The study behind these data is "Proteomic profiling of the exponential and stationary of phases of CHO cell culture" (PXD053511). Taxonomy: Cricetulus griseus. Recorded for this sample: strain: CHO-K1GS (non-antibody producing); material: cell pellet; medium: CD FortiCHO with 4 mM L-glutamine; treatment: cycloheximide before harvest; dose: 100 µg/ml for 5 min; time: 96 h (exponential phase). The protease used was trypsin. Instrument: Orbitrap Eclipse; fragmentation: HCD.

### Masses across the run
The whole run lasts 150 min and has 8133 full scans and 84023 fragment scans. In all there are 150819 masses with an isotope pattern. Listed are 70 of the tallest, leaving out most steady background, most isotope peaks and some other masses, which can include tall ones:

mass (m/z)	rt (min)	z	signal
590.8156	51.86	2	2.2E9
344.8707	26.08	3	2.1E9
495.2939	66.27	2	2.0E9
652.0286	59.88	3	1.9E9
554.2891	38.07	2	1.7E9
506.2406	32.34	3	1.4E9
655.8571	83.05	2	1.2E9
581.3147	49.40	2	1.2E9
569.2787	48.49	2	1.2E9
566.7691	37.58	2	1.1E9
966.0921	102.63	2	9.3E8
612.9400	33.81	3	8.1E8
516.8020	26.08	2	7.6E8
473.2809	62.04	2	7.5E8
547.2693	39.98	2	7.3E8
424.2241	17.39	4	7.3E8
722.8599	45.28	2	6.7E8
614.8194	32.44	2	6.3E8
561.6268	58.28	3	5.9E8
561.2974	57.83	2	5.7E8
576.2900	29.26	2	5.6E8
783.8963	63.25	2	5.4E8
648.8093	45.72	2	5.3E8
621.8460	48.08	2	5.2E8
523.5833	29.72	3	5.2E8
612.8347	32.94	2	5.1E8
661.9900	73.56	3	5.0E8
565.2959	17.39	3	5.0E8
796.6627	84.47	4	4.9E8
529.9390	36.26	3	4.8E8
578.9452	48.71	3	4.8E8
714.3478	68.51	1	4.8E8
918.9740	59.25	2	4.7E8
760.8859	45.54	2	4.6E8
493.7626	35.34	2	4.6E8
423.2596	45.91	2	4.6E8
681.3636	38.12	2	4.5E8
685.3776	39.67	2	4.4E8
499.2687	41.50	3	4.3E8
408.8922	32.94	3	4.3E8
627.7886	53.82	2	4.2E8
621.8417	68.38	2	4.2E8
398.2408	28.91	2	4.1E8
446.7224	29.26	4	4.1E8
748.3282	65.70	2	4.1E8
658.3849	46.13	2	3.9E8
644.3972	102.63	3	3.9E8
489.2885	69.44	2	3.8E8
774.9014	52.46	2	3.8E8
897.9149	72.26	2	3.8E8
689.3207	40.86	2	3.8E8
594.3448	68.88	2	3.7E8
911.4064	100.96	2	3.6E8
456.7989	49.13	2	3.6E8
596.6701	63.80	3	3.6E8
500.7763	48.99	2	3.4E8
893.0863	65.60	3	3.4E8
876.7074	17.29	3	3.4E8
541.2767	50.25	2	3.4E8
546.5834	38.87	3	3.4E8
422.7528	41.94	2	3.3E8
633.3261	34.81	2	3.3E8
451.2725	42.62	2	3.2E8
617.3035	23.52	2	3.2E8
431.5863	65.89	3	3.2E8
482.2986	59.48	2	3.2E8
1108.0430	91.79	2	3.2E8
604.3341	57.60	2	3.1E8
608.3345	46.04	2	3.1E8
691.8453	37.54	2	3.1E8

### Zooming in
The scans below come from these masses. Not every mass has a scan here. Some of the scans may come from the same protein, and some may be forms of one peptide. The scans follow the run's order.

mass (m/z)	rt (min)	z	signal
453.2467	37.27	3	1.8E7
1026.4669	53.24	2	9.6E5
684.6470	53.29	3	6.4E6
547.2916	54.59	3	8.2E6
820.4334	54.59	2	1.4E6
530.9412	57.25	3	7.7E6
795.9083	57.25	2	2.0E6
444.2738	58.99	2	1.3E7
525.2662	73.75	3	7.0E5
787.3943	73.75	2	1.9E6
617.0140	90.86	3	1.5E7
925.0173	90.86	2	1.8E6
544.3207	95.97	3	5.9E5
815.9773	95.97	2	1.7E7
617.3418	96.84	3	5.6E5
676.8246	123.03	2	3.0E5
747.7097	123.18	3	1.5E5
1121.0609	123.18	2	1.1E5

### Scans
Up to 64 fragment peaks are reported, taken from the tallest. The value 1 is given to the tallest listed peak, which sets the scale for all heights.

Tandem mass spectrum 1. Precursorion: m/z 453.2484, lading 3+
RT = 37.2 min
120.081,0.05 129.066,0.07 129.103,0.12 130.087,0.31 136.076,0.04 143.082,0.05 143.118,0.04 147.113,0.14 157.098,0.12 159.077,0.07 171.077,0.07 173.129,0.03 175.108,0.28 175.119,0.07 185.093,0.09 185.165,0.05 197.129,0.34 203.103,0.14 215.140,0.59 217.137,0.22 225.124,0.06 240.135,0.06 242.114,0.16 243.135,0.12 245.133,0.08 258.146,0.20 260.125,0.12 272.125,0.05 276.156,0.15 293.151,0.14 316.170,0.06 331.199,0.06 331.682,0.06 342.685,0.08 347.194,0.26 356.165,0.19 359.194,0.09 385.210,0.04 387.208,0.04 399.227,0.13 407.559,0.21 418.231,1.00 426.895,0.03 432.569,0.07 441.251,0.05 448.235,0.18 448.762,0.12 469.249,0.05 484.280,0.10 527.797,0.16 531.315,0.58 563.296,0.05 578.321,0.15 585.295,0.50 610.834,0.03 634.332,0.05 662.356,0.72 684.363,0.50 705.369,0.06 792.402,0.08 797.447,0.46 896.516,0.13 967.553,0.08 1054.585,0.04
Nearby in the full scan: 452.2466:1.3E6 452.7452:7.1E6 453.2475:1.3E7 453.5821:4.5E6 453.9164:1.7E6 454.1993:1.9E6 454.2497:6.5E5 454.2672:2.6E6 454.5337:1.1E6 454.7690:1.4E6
Labelled peaks: 175.11 -> a2, 175.12 -> y1, 185.09 -> b2-H2O, 203.10 -> b2, 240.14 -> SAV-H2O internal, 242.11 -> TSA-H2O internal, 258.15 -> SAV internal, 260.13 -> TSA internal, 276.16 -> a3, 293.15 -> y4++, 342.69 -> y5++, 359.19 -> TSAV internal, 399.23 -> y6++, 448.24 -> y3, 448.76 -> y7++, 484.28 -> y8++, 527.80 -> y9++, 578.32 -> y10++, 585.30 -> y4, 684.36 -> y5, 797.45 -> y6, 896.52 -> y7, 967.55 -> y8, 1054.59 -> y9
Ranked matches:
1. TTTSAVIVHC(cam)LR: 99%
Source protein: Liver carboxylesterase 1-like protein (H671_3g9583, A0A061IFE2)
Probably mixed in: EIMIAAEK (2+, m/z 452.75): 147.11 -> y1, 243.14 -> b2, 347.19 -> y3, 418.23 -> y4, 531.32 -> y5, 662.36 -> y6

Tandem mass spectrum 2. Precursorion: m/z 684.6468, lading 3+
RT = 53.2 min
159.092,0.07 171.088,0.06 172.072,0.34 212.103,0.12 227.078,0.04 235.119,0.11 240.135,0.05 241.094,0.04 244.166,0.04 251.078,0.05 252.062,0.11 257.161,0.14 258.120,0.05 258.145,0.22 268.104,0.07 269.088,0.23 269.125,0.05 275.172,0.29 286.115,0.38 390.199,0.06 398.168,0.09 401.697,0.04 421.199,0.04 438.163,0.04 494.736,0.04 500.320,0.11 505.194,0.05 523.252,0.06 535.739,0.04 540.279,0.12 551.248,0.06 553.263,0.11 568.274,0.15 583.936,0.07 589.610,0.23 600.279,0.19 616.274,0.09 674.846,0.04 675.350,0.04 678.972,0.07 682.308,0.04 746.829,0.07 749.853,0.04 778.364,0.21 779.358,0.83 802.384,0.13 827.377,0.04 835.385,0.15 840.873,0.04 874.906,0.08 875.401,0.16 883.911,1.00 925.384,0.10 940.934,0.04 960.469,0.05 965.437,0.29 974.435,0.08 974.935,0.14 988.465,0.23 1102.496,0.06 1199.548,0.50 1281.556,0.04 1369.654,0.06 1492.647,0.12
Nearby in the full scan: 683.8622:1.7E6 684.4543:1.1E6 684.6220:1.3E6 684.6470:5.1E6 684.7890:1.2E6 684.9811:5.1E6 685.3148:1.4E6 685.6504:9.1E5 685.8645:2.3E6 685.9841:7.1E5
Labelled peaks: 159.09 -> imm. W, 172.07 -> b2, 212.10 -> NP internal, 235.12 -> PH internal, 257.16 -> y2-H2O, 258.12 -> a3, 258.15 -> y2-NH3, 268.10 -> b3-H2O, 269.09 -> b3-NH3, 269.13 -> GNP internal, 275.17 -> y2, 286.12 -> b3, 390.20 -> y3, 398.17 -> PNGE internal, 421.20 -> PHW internal, 505.19 -> PEYD internal, 535.74 -> b11-NH3++, 553.26 -> y4, 568.27 -> PNGEGL internal, 589.61 -> y15+++, 600.28 -> y9++, 678.97 -> precursor-NH3+++, 682.31 -> y5, 749.85 -> y12++, 778.36 -> y13++, 779.36 -> y6, 835.39 -> y14++, 874.91 -> y15-H2O++, 875.40 -> y15-NH3++, 883.91 -> y15++, 940.93 -> y16++, 965.44 -> y7, 1102.50 -> y8, 1199.55 -> y9, 1369.65 -> y11
Ranked matches:
1. NGNPNGEGLPHWPEYDQK: 99%
Source protein: Liver carboxylesterase 1-like protein (H671_3g9583, A0A061IFE2)

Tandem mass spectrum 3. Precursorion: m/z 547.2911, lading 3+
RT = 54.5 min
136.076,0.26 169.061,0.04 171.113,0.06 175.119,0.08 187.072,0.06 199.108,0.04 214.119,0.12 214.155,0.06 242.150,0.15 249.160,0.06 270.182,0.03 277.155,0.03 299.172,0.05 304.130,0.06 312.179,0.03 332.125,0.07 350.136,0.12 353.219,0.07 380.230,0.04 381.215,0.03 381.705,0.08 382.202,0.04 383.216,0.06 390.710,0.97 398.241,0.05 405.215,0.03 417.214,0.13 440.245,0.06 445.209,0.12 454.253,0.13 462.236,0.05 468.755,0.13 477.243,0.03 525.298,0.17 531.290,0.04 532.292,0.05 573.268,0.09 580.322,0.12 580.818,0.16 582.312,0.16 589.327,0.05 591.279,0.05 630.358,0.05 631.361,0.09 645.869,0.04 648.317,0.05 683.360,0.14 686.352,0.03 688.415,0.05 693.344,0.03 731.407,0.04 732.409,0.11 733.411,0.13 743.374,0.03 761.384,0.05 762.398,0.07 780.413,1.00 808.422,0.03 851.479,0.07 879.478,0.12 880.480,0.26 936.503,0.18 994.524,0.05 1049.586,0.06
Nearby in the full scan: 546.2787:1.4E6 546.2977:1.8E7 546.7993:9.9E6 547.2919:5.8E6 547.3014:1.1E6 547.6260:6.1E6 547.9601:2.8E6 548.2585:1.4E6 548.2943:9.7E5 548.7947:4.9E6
Labelled peaks: 136.08 -> imm. Y, 169.06 -> b2-H2O, 171.11 -> IG internal, 175.12 -> y1, 187.07 -> b2, 199.11 -> PT internal, 214.16 -> LQ-CO internal, 242.15 -> LQ internal, 249.16 -> YL-CO internal, 270.18 -> IGV internal, 277.16 -> YL internal, 299.17 -> QIG internal, 312.18 -> y2, 332.13 -> b3-H2O, 350.14 -> b3, 381.71 -> y7-H2O++, 383.22 -> y3, 390.71 -> y7++, 398.24 -> QIGV internal, 405.22 -> YLQ internal, 440.25 -> y8++, 445.21 -> b4-H2O, 454.25 -> y4, 468.76 -> y9++, 525.30 -> y10++, 573.27 -> b5-H2O, 580.32 -> y11-H2O++, 580.82 -> y11-NH3++, 582.31 -> y5, 589.33 -> y11++, 591.28 -> b5, 645.87 -> y12++, 683.36 -> y6, 686.35 -> b6-H2O, 743.37 -> b7-H2O, 761.38 -> b7, 762.40 -> y7-H2O, 780.41 -> y7, 879.48 -> y8, 936.50 -> y9, 1049.59 -> y10
Ranked matches:
1. EGYLQIGVPTQAAHR: 99%
Source protein: Liver carboxylesterase 1-like protein (H671_3g9583, A0A061IFE2)
Probably mixed in: VNFTVDQIR (2+, m/z 546.30): 214.12 -> b2, 462.24 -> b4, 531.29 -> y4, 630.36 -> y5, 731.41 -> y6

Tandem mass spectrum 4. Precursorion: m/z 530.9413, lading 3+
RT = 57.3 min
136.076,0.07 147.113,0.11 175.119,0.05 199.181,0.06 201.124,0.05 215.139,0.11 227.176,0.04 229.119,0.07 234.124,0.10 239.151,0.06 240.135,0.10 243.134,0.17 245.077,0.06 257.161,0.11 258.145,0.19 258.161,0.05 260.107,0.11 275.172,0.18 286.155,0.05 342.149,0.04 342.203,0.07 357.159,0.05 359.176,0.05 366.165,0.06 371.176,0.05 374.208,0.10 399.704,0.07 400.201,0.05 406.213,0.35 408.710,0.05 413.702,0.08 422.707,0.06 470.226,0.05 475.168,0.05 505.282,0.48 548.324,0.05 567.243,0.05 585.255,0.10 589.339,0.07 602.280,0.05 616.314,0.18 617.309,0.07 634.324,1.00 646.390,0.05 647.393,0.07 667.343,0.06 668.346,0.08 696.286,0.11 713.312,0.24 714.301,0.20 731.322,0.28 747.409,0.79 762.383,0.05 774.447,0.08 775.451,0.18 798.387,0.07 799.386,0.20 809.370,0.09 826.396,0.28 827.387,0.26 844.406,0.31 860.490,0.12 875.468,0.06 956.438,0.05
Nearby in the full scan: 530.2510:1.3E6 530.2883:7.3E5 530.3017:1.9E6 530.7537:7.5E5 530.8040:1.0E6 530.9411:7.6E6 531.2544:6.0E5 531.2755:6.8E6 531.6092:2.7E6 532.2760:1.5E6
Labelled peaks: 147.11 -> y1, 199.18 -> LL-CO internal, 201.12 -> EV-CO internal, 215.14 -> EL-CO internal, 227.18 -> LL internal, 229.12 -> EV internal, 239.15 -> b2-H2O, 240.14 -> b2-NH3, 243.13 -> EL internal, 245.08 -> ED internal, 257.16 -> b2, 258.15 -> y2-NH3, 260.11 -> MQ internal, 275.17 -> y2, 342.20 -> LEV internal, 357.16 -> b6-H2O++, 359.18 -> VMQ internal, 366.17 -> b6++, 374.21 -> y6++, 406.21 -> y3, 413.70 -> b7-H2O++, 422.71 -> b7++, 470.23 -> b4-NH3, 475.17 -> TEDE internal, 505.28 -> y4, 585.26 -> b5-NH3, 602.28 -> b5, 616.31 -> y5-H2O, 617.31 -> y10++, 634.32 -> y5, 713.31 -> b6-H2O, 714.30 -> b6-NH3, 731.32 -> b6, 747.41 -> y6, 826.40 -> b7-H2O, 827.39 -> b7-NH3, 844.41 -> b7, 860.49 -> y7
Ranked matches:
1. QKTEDELLEVMQK: 99%
Source protein: Liver carboxylesterase 1-like protein (H671_3g9583, A0A061IFE2)

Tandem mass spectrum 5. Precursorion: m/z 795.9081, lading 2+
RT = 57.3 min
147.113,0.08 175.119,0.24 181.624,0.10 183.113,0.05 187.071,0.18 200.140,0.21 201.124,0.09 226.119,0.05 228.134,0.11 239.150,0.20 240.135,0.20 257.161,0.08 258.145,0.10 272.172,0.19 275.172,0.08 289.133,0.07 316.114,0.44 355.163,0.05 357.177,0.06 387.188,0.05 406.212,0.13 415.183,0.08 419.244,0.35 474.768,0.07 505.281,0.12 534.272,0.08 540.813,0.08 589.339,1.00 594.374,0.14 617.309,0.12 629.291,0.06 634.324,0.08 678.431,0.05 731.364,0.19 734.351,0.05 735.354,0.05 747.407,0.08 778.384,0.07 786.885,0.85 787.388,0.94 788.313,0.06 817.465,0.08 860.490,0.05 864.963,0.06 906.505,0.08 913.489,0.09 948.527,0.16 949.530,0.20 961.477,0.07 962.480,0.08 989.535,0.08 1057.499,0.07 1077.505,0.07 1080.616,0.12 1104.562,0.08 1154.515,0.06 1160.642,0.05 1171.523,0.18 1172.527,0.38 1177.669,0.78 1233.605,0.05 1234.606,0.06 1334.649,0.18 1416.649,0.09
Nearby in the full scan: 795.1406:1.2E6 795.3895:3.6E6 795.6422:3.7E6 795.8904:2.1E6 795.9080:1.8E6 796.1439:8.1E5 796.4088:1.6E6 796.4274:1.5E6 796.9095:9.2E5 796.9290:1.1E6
The same neutral mass as scan 4, in a different charge state and at about the same time. Shared peaks include scan 4's y1, y2, y3, y4, y5, y6, y7 and y10++.
Labelled peaks: 147.11 -> y1, 239.15 -> b2-H2O, 240.14 -> b2-NH3, 257.16 -> b2, 258.15 -> y2-NH3, 275.17 -> y2, 406.21 -> y3, 505.28 -> y4, 617.31 -> y10++, 634.32 -> y5, 747.41 -> y6, 787.39 -> precursor-NH3++, 860.49 -> y7, 989.54 -> y8, 1104.56 -> y9, 1233.61 -> y10, 1234.61 -> y10 M+1, 1334.65 -> y11
Ranked matches:
1. QKTEDELLEVMQK: 99%
Source protein: Liver carboxylesterase 1-like protein (H671_3g9583, A0A061IFE2)

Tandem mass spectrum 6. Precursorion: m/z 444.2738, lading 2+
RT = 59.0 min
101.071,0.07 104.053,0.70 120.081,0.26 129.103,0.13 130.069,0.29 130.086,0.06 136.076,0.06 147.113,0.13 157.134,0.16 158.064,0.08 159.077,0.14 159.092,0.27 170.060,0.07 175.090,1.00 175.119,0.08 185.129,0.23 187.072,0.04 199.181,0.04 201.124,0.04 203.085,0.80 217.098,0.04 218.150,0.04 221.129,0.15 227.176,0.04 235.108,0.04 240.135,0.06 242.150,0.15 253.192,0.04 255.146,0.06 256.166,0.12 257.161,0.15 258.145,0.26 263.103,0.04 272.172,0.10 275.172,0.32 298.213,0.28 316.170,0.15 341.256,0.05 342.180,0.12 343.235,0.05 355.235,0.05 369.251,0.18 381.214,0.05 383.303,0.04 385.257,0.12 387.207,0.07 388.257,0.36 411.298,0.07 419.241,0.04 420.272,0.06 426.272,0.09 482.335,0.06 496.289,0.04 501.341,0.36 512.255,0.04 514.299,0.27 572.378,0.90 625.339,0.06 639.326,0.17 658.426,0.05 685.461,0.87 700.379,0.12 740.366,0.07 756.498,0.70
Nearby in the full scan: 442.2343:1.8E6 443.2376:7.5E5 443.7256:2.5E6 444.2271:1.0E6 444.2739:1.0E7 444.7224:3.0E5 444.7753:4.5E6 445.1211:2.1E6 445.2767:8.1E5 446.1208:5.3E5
Labelled peaks: 101.07 -> imm. Q, 104.05 -> imm. M, 129.10 -> y1-H2O, 130.09 -> y1-NH3, 147.11 -> y1, 157.13 -> AI-CO internal, 175.09 -> a2, 185.13 -> AI internal, 199.18 -> LL-CO internal, 203.09 -> b2, 227.18 -> LL internal, 242.15 -> LQ internal, 256.17 -> AIA internal, 257.16 -> y2-H2O, 258.15 -> y2-NH3, 275.17 -> y2, 298.21 -> IAL internal, 316.17 -> b3, 343.24 -> y6++, 355.24 -> LLQ internal, 369.25 -> AIAL internal, 387.21 -> b4, 388.26 -> y3, 411.30 -> IALL internal, 426.27 -> ALLQ internal, 501.34 -> y4, 572.38 -> y5, 685.46 -> y6, 756.50 -> y7
Ranked matches:
1. MAIALLQK: 99%
Source protein: Liver carboxylesterase 1-like protein (H671_3g9583, A0A061IFE2)

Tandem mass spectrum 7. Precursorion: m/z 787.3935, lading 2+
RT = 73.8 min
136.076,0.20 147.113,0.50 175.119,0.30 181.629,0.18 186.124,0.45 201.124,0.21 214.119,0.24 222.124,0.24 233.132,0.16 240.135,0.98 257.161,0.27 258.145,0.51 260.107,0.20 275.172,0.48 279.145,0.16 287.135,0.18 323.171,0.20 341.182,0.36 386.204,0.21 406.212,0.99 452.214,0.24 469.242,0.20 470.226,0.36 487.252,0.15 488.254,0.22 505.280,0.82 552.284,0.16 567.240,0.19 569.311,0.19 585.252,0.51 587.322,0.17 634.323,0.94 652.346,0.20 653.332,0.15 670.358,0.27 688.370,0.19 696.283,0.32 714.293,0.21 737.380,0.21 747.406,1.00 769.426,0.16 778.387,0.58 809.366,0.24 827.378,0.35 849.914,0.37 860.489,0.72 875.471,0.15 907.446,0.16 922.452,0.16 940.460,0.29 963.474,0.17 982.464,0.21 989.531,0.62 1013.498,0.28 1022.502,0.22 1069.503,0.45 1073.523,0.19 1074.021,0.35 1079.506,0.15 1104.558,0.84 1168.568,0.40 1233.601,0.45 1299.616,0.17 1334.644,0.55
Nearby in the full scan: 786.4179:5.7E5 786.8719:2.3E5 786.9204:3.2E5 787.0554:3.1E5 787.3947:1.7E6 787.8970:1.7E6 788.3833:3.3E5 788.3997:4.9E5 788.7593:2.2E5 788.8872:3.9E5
Against scan 5, the neutral mass is about 17.03 Da lighter. Recurring here: that scan's y4, y5, y6, y7, y8, y9, y10 and y11. Moved by the same mass: scan 5's b2 to 240.14.
Labelled peaks: 147.11 -> y1, 222.12 -> b2-H2O, 240.14 -> b2, 257.16 -> y2-H2O, 258.15 -> y2-NH3, 260.11 -> MQ internal, 275.17 -> y2, 323.17 -> b3-H2O, 341.18 -> b3, 406.21 -> y3, 452.21 -> b4-H2O, 470.23 -> b4, 488.25 -> y4-NH3, 505.28 -> y4, 567.24 -> b5-H2O, 585.25 -> b5, 634.32 -> y5, 696.28 -> b6-H2O, 714.29 -> b6, 747.41 -> y6, 778.39 -> precursor-H2O++, 809.37 -> b7-H2O, 827.38 -> b7, 860.49 -> y7, 922.45 -> b8-H2O, 940.46 -> b8, 989.53 -> y8, 1069.50 -> b9, 1104.56 -> y9, 1168.57 -> b10, 1233.60 -> y10, 1299.62 -> b11, 1334.64 -> y11
Ranked matches:
1. (pyro)-QKTEDELLEVMQK: 99%
Source protein: Liver carboxylesterase 1-like protein (H671_3g9583, A0A061IFE2)

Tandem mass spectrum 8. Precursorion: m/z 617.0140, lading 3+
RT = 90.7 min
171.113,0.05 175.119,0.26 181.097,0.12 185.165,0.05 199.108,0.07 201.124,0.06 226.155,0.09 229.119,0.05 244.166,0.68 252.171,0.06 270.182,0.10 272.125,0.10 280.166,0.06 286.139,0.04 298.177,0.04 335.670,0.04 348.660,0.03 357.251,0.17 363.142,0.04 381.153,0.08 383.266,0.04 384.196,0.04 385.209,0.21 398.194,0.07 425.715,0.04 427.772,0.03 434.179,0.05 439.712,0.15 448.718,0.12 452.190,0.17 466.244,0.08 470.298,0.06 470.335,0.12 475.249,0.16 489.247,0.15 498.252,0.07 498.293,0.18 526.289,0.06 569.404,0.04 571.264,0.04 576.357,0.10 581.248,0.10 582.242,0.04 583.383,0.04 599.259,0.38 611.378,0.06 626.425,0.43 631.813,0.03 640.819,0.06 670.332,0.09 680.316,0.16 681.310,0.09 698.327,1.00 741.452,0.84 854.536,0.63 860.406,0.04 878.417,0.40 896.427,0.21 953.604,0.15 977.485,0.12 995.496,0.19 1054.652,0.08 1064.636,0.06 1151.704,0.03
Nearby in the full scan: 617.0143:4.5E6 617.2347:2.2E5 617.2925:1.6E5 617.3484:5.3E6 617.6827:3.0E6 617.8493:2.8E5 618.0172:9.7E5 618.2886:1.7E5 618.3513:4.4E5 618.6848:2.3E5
Labelled peaks: 171.11 -> PT-CO internal, 181.10 -> PT-H2O internal, 199.11 -> PT internal, 201.12 -> TV internal, 226.16 -> y2-H2O, 229.12 -> LD internal, 244.17 -> y2, 270.18 -> GVL internal, 272.13 -> DGV internal, 280.17 -> VPT-H2O internal, 286.14 -> LDG internal, 298.18 -> VPT internal, 357.25 -> y3, 363.14 -> b3-H2O, 381.15 -> b3, 383.27 -> GVLL internal, 385.21 -> VLDG internal, 398.19 -> b7++, 427.77 -> y8++, 434.18 -> b4-H2O, 439.71 -> b8-H2O++, 448.72 -> b8++, 452.19 -> b4, 470.34 -> y4, 489.25 -> b9-H2O++, 498.25 -> b9++, 526.29 -> PTVLD internal, 569.40 -> y5, 571.26 -> a5, 576.36 -> y11++, 581.25 -> b5-H2O, 599.26 -> b5, 626.43 -> y6, 631.81 -> b12-H2O++, 640.82 -> b12++, 670.33 -> a6, 680.32 -> b6-H2O, 698.33 -> b6, 741.45 -> y7, 854.54 -> y8, 878.42 -> b8-H2O, 896.43 -> b8, 953.60 -> y9, 977.49 -> b9-H2O, 995.50 -> b9, 1054.65 -> y10, 1151.70 -> y11
Ranked matches:
1. ENHAFVPTVLDGVLLPK: 99%
Source protein: Liver carboxylesterase 1-like protein (H671_3g9583, A0A061IFE2)

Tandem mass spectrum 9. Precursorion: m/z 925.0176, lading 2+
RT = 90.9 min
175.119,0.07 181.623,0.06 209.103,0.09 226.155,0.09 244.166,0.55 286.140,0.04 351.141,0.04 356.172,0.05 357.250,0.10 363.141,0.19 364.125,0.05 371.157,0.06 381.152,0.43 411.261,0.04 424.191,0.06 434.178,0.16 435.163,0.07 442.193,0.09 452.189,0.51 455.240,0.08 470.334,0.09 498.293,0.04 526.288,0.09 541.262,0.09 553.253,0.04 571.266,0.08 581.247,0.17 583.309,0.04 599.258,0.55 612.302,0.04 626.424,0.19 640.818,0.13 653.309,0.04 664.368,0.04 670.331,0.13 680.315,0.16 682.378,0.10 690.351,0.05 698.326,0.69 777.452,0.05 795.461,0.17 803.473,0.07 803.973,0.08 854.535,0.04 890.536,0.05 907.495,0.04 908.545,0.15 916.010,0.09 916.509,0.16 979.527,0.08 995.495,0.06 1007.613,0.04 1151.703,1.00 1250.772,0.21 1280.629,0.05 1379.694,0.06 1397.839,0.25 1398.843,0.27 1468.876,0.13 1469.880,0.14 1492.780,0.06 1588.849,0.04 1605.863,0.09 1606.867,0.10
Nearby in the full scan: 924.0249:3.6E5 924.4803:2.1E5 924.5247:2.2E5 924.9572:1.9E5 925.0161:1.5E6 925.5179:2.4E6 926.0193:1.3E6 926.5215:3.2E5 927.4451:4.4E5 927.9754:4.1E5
Same neutral mass as scan 8, at another charge and at about the same time. Recurring here: that scan's b9, b12++, y2, y3, y4, y6, y8 and y11.
Labelled peaks: 209.10 -> HA internal, 226.16 -> y2-H2O, 244.17 -> y2, 286.14 -> LDG internal, 356.17 -> HAF internal, 357.25 -> y3, 363.14 -> b3-H2O, 364.13 -> b3-NH3, 381.15 -> b3, 411.26 -> PTVL internal, 424.19 -> a4, 434.18 -> b4-H2O, 435.16 -> b4-NH3, 452.19 -> b4, 455.24 -> HAFV internal, 470.33 -> y4, 526.29 -> PTVLD internal, 571.27 -> a5, 581.25 -> b5-H2O, 583.31 -> PTVLDG internal, 599.26 -> b5, 612.30 -> b11++, 626.42 -> y6, 640.82 -> b12++, 670.33 -> a6, 680.32 -> b6-H2O, 690.35 -> b13++, 698.33 -> b6, 803.47 -> y15++, 803.97 -> y15++ M+1, 854.54 -> y8, 916.01 -> precursor-H2O++, 916.51 -> precursor-NH3++, 995.50 -> b9, 1151.70 -> y11, 1250.77 -> y12, 1280.63 -> b12, 1379.69 -> b13, 1397.84 -> y13, 1398.84 -> y13 M+1, 1468.88 -> y14, 1469.88 -> y14 M+1, 1492.78 -> b14, 1588.85 -> b15-NH3, 1605.86 -> b15, 1606.87 -> b15 M+1
Ranked matches:
1. ENHAFVPTVLDGVLLPK: 99%
Source protein: Liver carboxylesterase 1-like protein (H671_3g9583, A0A061IFE2)

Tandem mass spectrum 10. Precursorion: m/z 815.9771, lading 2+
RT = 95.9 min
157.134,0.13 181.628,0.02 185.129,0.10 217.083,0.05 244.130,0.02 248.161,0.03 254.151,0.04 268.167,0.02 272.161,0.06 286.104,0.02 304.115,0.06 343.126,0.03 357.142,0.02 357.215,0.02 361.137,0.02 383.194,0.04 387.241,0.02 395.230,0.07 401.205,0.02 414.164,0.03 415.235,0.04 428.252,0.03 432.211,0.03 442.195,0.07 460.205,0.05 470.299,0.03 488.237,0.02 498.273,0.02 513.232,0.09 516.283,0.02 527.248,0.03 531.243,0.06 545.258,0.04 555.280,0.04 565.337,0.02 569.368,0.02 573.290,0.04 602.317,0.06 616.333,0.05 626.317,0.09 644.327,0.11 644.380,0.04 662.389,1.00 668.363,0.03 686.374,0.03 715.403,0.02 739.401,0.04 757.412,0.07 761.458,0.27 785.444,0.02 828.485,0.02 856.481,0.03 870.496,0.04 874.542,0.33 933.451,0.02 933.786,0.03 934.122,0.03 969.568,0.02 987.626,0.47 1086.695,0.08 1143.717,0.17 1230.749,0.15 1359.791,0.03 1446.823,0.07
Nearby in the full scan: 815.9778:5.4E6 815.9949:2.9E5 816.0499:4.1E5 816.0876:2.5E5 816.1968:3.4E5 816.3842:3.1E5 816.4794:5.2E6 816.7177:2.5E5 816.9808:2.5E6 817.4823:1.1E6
Labelled peaks: 157.13 -> a2, 185.13 -> b2, 217.08 -> SE internal, 244.13 -> SGV internal, 248.16 -> y2, 254.15 -> b3-H2O, 268.17 -> PGL internal, 272.16 -> b3, 286.10 -> SES-H2O internal, 304.12 -> SES internal, 357.22 -> SGVI internal, 361.14 -> SESG internal, 383.19 -> b4-H2O, 395.23 -> y3, 401.21 -> b4, 415.24 -> PGLF internal, 488.24 -> b5, 516.28 -> PGLFT internal, 527.25 -> b6-H2O, 545.26 -> b6, 565.34 -> y5, 616.33 -> a7, 626.32 -> b7-H2O, 644.33 -> b7, 644.38 -> y6-H2O, 662.39 -> y6, 715.40 -> y14-NH3++, 739.40 -> b8-H2O, 757.41 -> b8, 761.46 -> y7, 870.50 -> b9, 874.54 -> y8, 969.57 -> b10, 987.63 -> y9, 1086.70 -> y10, 1143.72 -> y11, 1230.75 -> y12, 1359.79 -> y13, 1446.82 -> y14
Ranked matches:
1. AISESGVILVPGLFTK: 99%
Source protein: Liver carboxylesterase 1-like protein (H671_3g9583, A0A061IFE2)

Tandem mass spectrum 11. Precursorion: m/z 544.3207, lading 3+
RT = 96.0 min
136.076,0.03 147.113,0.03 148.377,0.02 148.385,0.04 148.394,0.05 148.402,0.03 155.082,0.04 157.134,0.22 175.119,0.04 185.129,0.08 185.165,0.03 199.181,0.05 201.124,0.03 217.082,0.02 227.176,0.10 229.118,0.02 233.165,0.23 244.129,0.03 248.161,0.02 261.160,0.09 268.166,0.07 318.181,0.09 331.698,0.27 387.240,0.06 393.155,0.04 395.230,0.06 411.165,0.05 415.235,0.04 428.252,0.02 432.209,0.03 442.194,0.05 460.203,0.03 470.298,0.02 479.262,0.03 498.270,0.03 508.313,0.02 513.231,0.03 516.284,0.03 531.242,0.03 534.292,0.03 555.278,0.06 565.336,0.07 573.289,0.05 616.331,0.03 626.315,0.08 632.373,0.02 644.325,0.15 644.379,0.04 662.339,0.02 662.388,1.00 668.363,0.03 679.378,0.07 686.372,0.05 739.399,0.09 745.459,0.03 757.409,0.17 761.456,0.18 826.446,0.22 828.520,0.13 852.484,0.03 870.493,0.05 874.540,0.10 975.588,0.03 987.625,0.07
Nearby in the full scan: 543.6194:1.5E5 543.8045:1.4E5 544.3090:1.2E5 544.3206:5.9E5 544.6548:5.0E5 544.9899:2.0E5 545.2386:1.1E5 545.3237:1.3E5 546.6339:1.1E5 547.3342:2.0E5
The same neutral mass as scan 10, in a different charge state and at about the same time. Recurring here: scan 10's b9, y2, y3, y5, y6, y7, y8 and y9.
Labelled peaks: 147.11 -> y1, 155.08 -> PG internal, 157.13 -> a2, 185.13 -> b2, 199.18 -> IL-CO internal, 201.12 -> IS internal, 217.08 -> SE internal, 227.18 -> IL internal, 233.17 -> LF-CO internal, 244.13 -> SGV internal, 248.16 -> y2, 261.16 -> LF internal, 268.17 -> PGL internal, 318.18 -> GLF internal, 331.70 -> y6++, 395.23 -> y3, 415.24 -> PGLF internal, 508.31 -> y4, 516.28 -> PGLFT internal, 565.34 -> y5, 616.33 -> a7, 626.32 -> b7-H2O, 644.33 -> b7, 644.38 -> y6-H2O, 662.39 -> y6, 739.40 -> b8-H2O, 757.41 -> b8, 761.46 -> y7, 852.48 -> b9-H2O, 870.49 -> b9, 874.54 -> y8, 987.63 -> y9
Ranked matches:
1. AISESGVILVPGLFTK: 99%
Source protein: Liver carboxylesterase 1-like protein (H671_3g9583, A0A061IFE2)

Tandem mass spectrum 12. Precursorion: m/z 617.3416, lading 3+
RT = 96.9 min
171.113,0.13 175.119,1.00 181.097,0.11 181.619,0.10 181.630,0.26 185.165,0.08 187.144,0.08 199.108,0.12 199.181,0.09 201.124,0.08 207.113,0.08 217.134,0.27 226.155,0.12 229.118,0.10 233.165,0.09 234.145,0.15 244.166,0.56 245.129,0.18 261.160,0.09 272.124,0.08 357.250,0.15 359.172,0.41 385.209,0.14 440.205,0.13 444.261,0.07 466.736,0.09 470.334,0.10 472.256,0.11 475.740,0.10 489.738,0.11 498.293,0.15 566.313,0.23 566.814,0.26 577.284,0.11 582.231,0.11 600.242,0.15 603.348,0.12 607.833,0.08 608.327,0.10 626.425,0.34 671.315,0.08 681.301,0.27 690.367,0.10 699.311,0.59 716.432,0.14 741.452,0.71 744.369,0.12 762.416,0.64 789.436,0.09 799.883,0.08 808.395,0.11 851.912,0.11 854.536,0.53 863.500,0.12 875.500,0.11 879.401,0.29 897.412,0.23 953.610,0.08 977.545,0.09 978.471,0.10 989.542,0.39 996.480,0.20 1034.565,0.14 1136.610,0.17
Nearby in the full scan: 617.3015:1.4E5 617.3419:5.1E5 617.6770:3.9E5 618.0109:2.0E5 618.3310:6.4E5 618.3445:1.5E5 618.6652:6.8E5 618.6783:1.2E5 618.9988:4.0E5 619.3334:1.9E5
Labelled peaks: 226.16 -> y2-H2O, 244.17 -> y2, 272.12 -> DGV internal, 357.25 -> y3, 385.21 -> VLDG internal, 440.21 -> b8-H2O++, 470.33 -> y4, 489.74 -> b9-H2O++, 582.23 -> b5-H2O, 600.24 -> b5, 626.43 -> y6, 671.32 -> a6, 681.30 -> b6-H2O, 699.31 -> b6, 741.45 -> y7, 854.54 -> y8, 879.40 -> b8-H2O, 897.41 -> b8, 953.61 -> y9, 978.47 -> b9-H2O, 996.48 -> b9
Ranked matches:
1. EDHAFVPTVLDGVLLPK: 99%
Source protein: Liver carboxylesterase 1-like protein (H671_3g9583, A0A061IFE2) (or a close relative)

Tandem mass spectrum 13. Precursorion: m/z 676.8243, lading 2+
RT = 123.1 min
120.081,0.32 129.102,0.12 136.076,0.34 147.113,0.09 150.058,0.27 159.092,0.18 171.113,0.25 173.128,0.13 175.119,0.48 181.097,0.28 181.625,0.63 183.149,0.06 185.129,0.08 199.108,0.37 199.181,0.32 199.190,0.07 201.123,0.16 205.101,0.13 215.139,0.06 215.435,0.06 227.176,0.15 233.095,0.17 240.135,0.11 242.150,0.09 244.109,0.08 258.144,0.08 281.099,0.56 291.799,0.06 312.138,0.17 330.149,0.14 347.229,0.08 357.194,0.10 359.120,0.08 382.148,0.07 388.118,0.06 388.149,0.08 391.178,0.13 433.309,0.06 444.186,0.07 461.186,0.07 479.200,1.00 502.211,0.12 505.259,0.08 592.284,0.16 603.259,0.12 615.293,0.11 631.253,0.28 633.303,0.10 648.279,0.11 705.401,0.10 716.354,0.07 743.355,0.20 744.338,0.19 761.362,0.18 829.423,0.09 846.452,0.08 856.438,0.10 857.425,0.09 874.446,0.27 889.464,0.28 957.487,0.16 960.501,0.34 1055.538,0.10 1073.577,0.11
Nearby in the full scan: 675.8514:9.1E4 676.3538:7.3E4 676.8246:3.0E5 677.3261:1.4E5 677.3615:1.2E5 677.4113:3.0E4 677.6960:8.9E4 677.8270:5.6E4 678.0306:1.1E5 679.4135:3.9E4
Labelled peaks: 120.08 -> imm. F, 150.06 -> y1, 159.09 -> imm. W, 281.10 -> y2, 312.14 -> PTM-H2O internal, 330.15 -> PTM internal, 357.19 -> GWL internal, 382.15 -> y3, 388.15 -> b3-NH3, 391.18 -> FGW internal, 444.19 -> b4-H2O, 461.19 -> y4-H2O, 479.20 -> y4, 592.28 -> y5, 631.25 -> b5-NH3, 648.28 -> b5, 743.36 -> b6-H2O, 744.34 -> b6-NH3, 761.36 -> b6, 846.45 -> a7, 856.44 -> b7-H2O, 857.43 -> b7-NH3, 874.45 -> b7
Ranked matches:
1. QEFGWLLPTMM: 80%
2. QEFGWILPTMM: 20%
I/L variants: identical fragment masses.
Source protein: Liver carboxylesterase 1-like protein (H671_3g9583, A0A061IFE2)

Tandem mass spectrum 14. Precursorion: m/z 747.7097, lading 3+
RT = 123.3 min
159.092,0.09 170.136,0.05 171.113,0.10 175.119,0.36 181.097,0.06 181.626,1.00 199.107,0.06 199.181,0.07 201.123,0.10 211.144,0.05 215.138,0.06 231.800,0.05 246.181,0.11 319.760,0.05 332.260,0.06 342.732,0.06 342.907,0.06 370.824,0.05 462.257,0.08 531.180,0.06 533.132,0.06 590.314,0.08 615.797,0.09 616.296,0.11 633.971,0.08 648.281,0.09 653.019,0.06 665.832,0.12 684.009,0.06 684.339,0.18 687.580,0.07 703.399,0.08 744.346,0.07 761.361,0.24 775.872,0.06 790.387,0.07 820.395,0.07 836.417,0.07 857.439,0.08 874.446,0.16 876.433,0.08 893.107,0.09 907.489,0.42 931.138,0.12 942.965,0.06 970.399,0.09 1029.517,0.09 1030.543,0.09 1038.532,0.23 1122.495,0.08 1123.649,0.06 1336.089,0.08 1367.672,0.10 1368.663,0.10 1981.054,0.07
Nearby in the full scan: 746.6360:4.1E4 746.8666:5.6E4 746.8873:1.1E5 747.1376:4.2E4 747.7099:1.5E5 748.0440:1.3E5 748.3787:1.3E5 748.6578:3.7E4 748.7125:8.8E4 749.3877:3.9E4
Labelled peaks: 159.09 -> imm. W, 246.18 -> y2, 462.26 -> y4, 590.31 -> y5, 648.28 -> b5, 684.34 -> y12++, 703.40 -> y6, 761.36 -> b6, 874.45 -> b7, 907.49 -> y8, 1038.53 -> y9, 1367.67 -> y12, 1368.66 -> y12 M+1
Ranked matches:
1. QEFGWLLPTMMGFLQTDVK: 99%
Source protein: Liver carboxylesterase 1-like protein (H671_3g9583, A0A061IFE2)

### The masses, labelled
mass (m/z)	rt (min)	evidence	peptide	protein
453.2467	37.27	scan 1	TTTSAVIVHC(cam)LR	Liver carboxylesterase 1-like protein (A0A061IFE2)
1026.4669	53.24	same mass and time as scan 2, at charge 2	NGNPNGEGLPHWPEYDQK	Liver carboxylesterase 1-like protein (A0A061IFE2)
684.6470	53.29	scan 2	NGNPNGEGLPHWPEYDQK	Liver carboxylesterase 1-like protein (A0A061IFE2)
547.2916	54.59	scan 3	EGYLQIGVPTQAAHR	Liver carboxylesterase 1-like protein (A0A061IFE2)
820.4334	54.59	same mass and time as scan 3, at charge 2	EGYLQIGVPTQAAHR	Liver carboxylesterase 1-like protein (A0A061IFE2)
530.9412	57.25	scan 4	QKTEDELLEVMQK	Liver carboxylesterase 1-like protein (A0A061IFE2)
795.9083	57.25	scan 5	QKTEDELLEVMQK	Liver carboxylesterase 1-like protein (A0A061IFE2)
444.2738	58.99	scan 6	MAIALLQK	Liver carboxylesterase 1-like protein (A0A061IFE2)
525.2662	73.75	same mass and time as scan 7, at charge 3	(pyro)-QKTEDELLEVMQK	Liver carboxylesterase 1-like protein (A0A061IFE2)
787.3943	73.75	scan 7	(pyro)-QKTEDELLEVMQK	Liver carboxylesterase 1-like protein (A0A061IFE2)
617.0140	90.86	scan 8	ENHAFVPTVLDGVLLPK	Liver carboxylesterase 1-like protein (A0A061IFE2)
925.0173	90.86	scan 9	ENHAFVPTVLDGVLLPK	Liver carboxylesterase 1-like protein (A0A061IFE2)
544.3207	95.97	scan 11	AISESGVILVPGLFTK	Liver carboxylesterase 1-like protein (A0A061IFE2)
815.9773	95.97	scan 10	AISESGVILVPGLFTK	Liver carboxylesterase 1-like protein (A0A061IFE2)
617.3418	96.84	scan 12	EDHAFVPTVLDGVLLPK	Liver carboxylesterase 1-like protein (A0A061IFE2) (or a close relative)
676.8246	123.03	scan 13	QEFGWLLPTMM (I or L uncertain)	Liver carboxylesterase 1-like protein (A0A061IFE2)
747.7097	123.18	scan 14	QEFGWLLPTMMGFLQTDVK	Liver carboxylesterase 1-like protein (A0A061IFE2)
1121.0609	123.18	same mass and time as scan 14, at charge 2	QEFGWLLPTMMGFLQTDVK	Liver carboxylesterase 1-like protein (A0A061IFE2)

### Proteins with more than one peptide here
- Scans 1, 2, 3, 4, 5, 6, 7, 8, 9, 10, 11, 12, 13 and 14: 10 peptides of Liver carboxylesterase 1-like protein (H671_3g9583, A0A061IFE2). These scans cover residues 504-536, 671-686, 703-727, 741-757, 780-798 and 803-810 of its 882 residues. 1 of the peptides could also come from a close relative.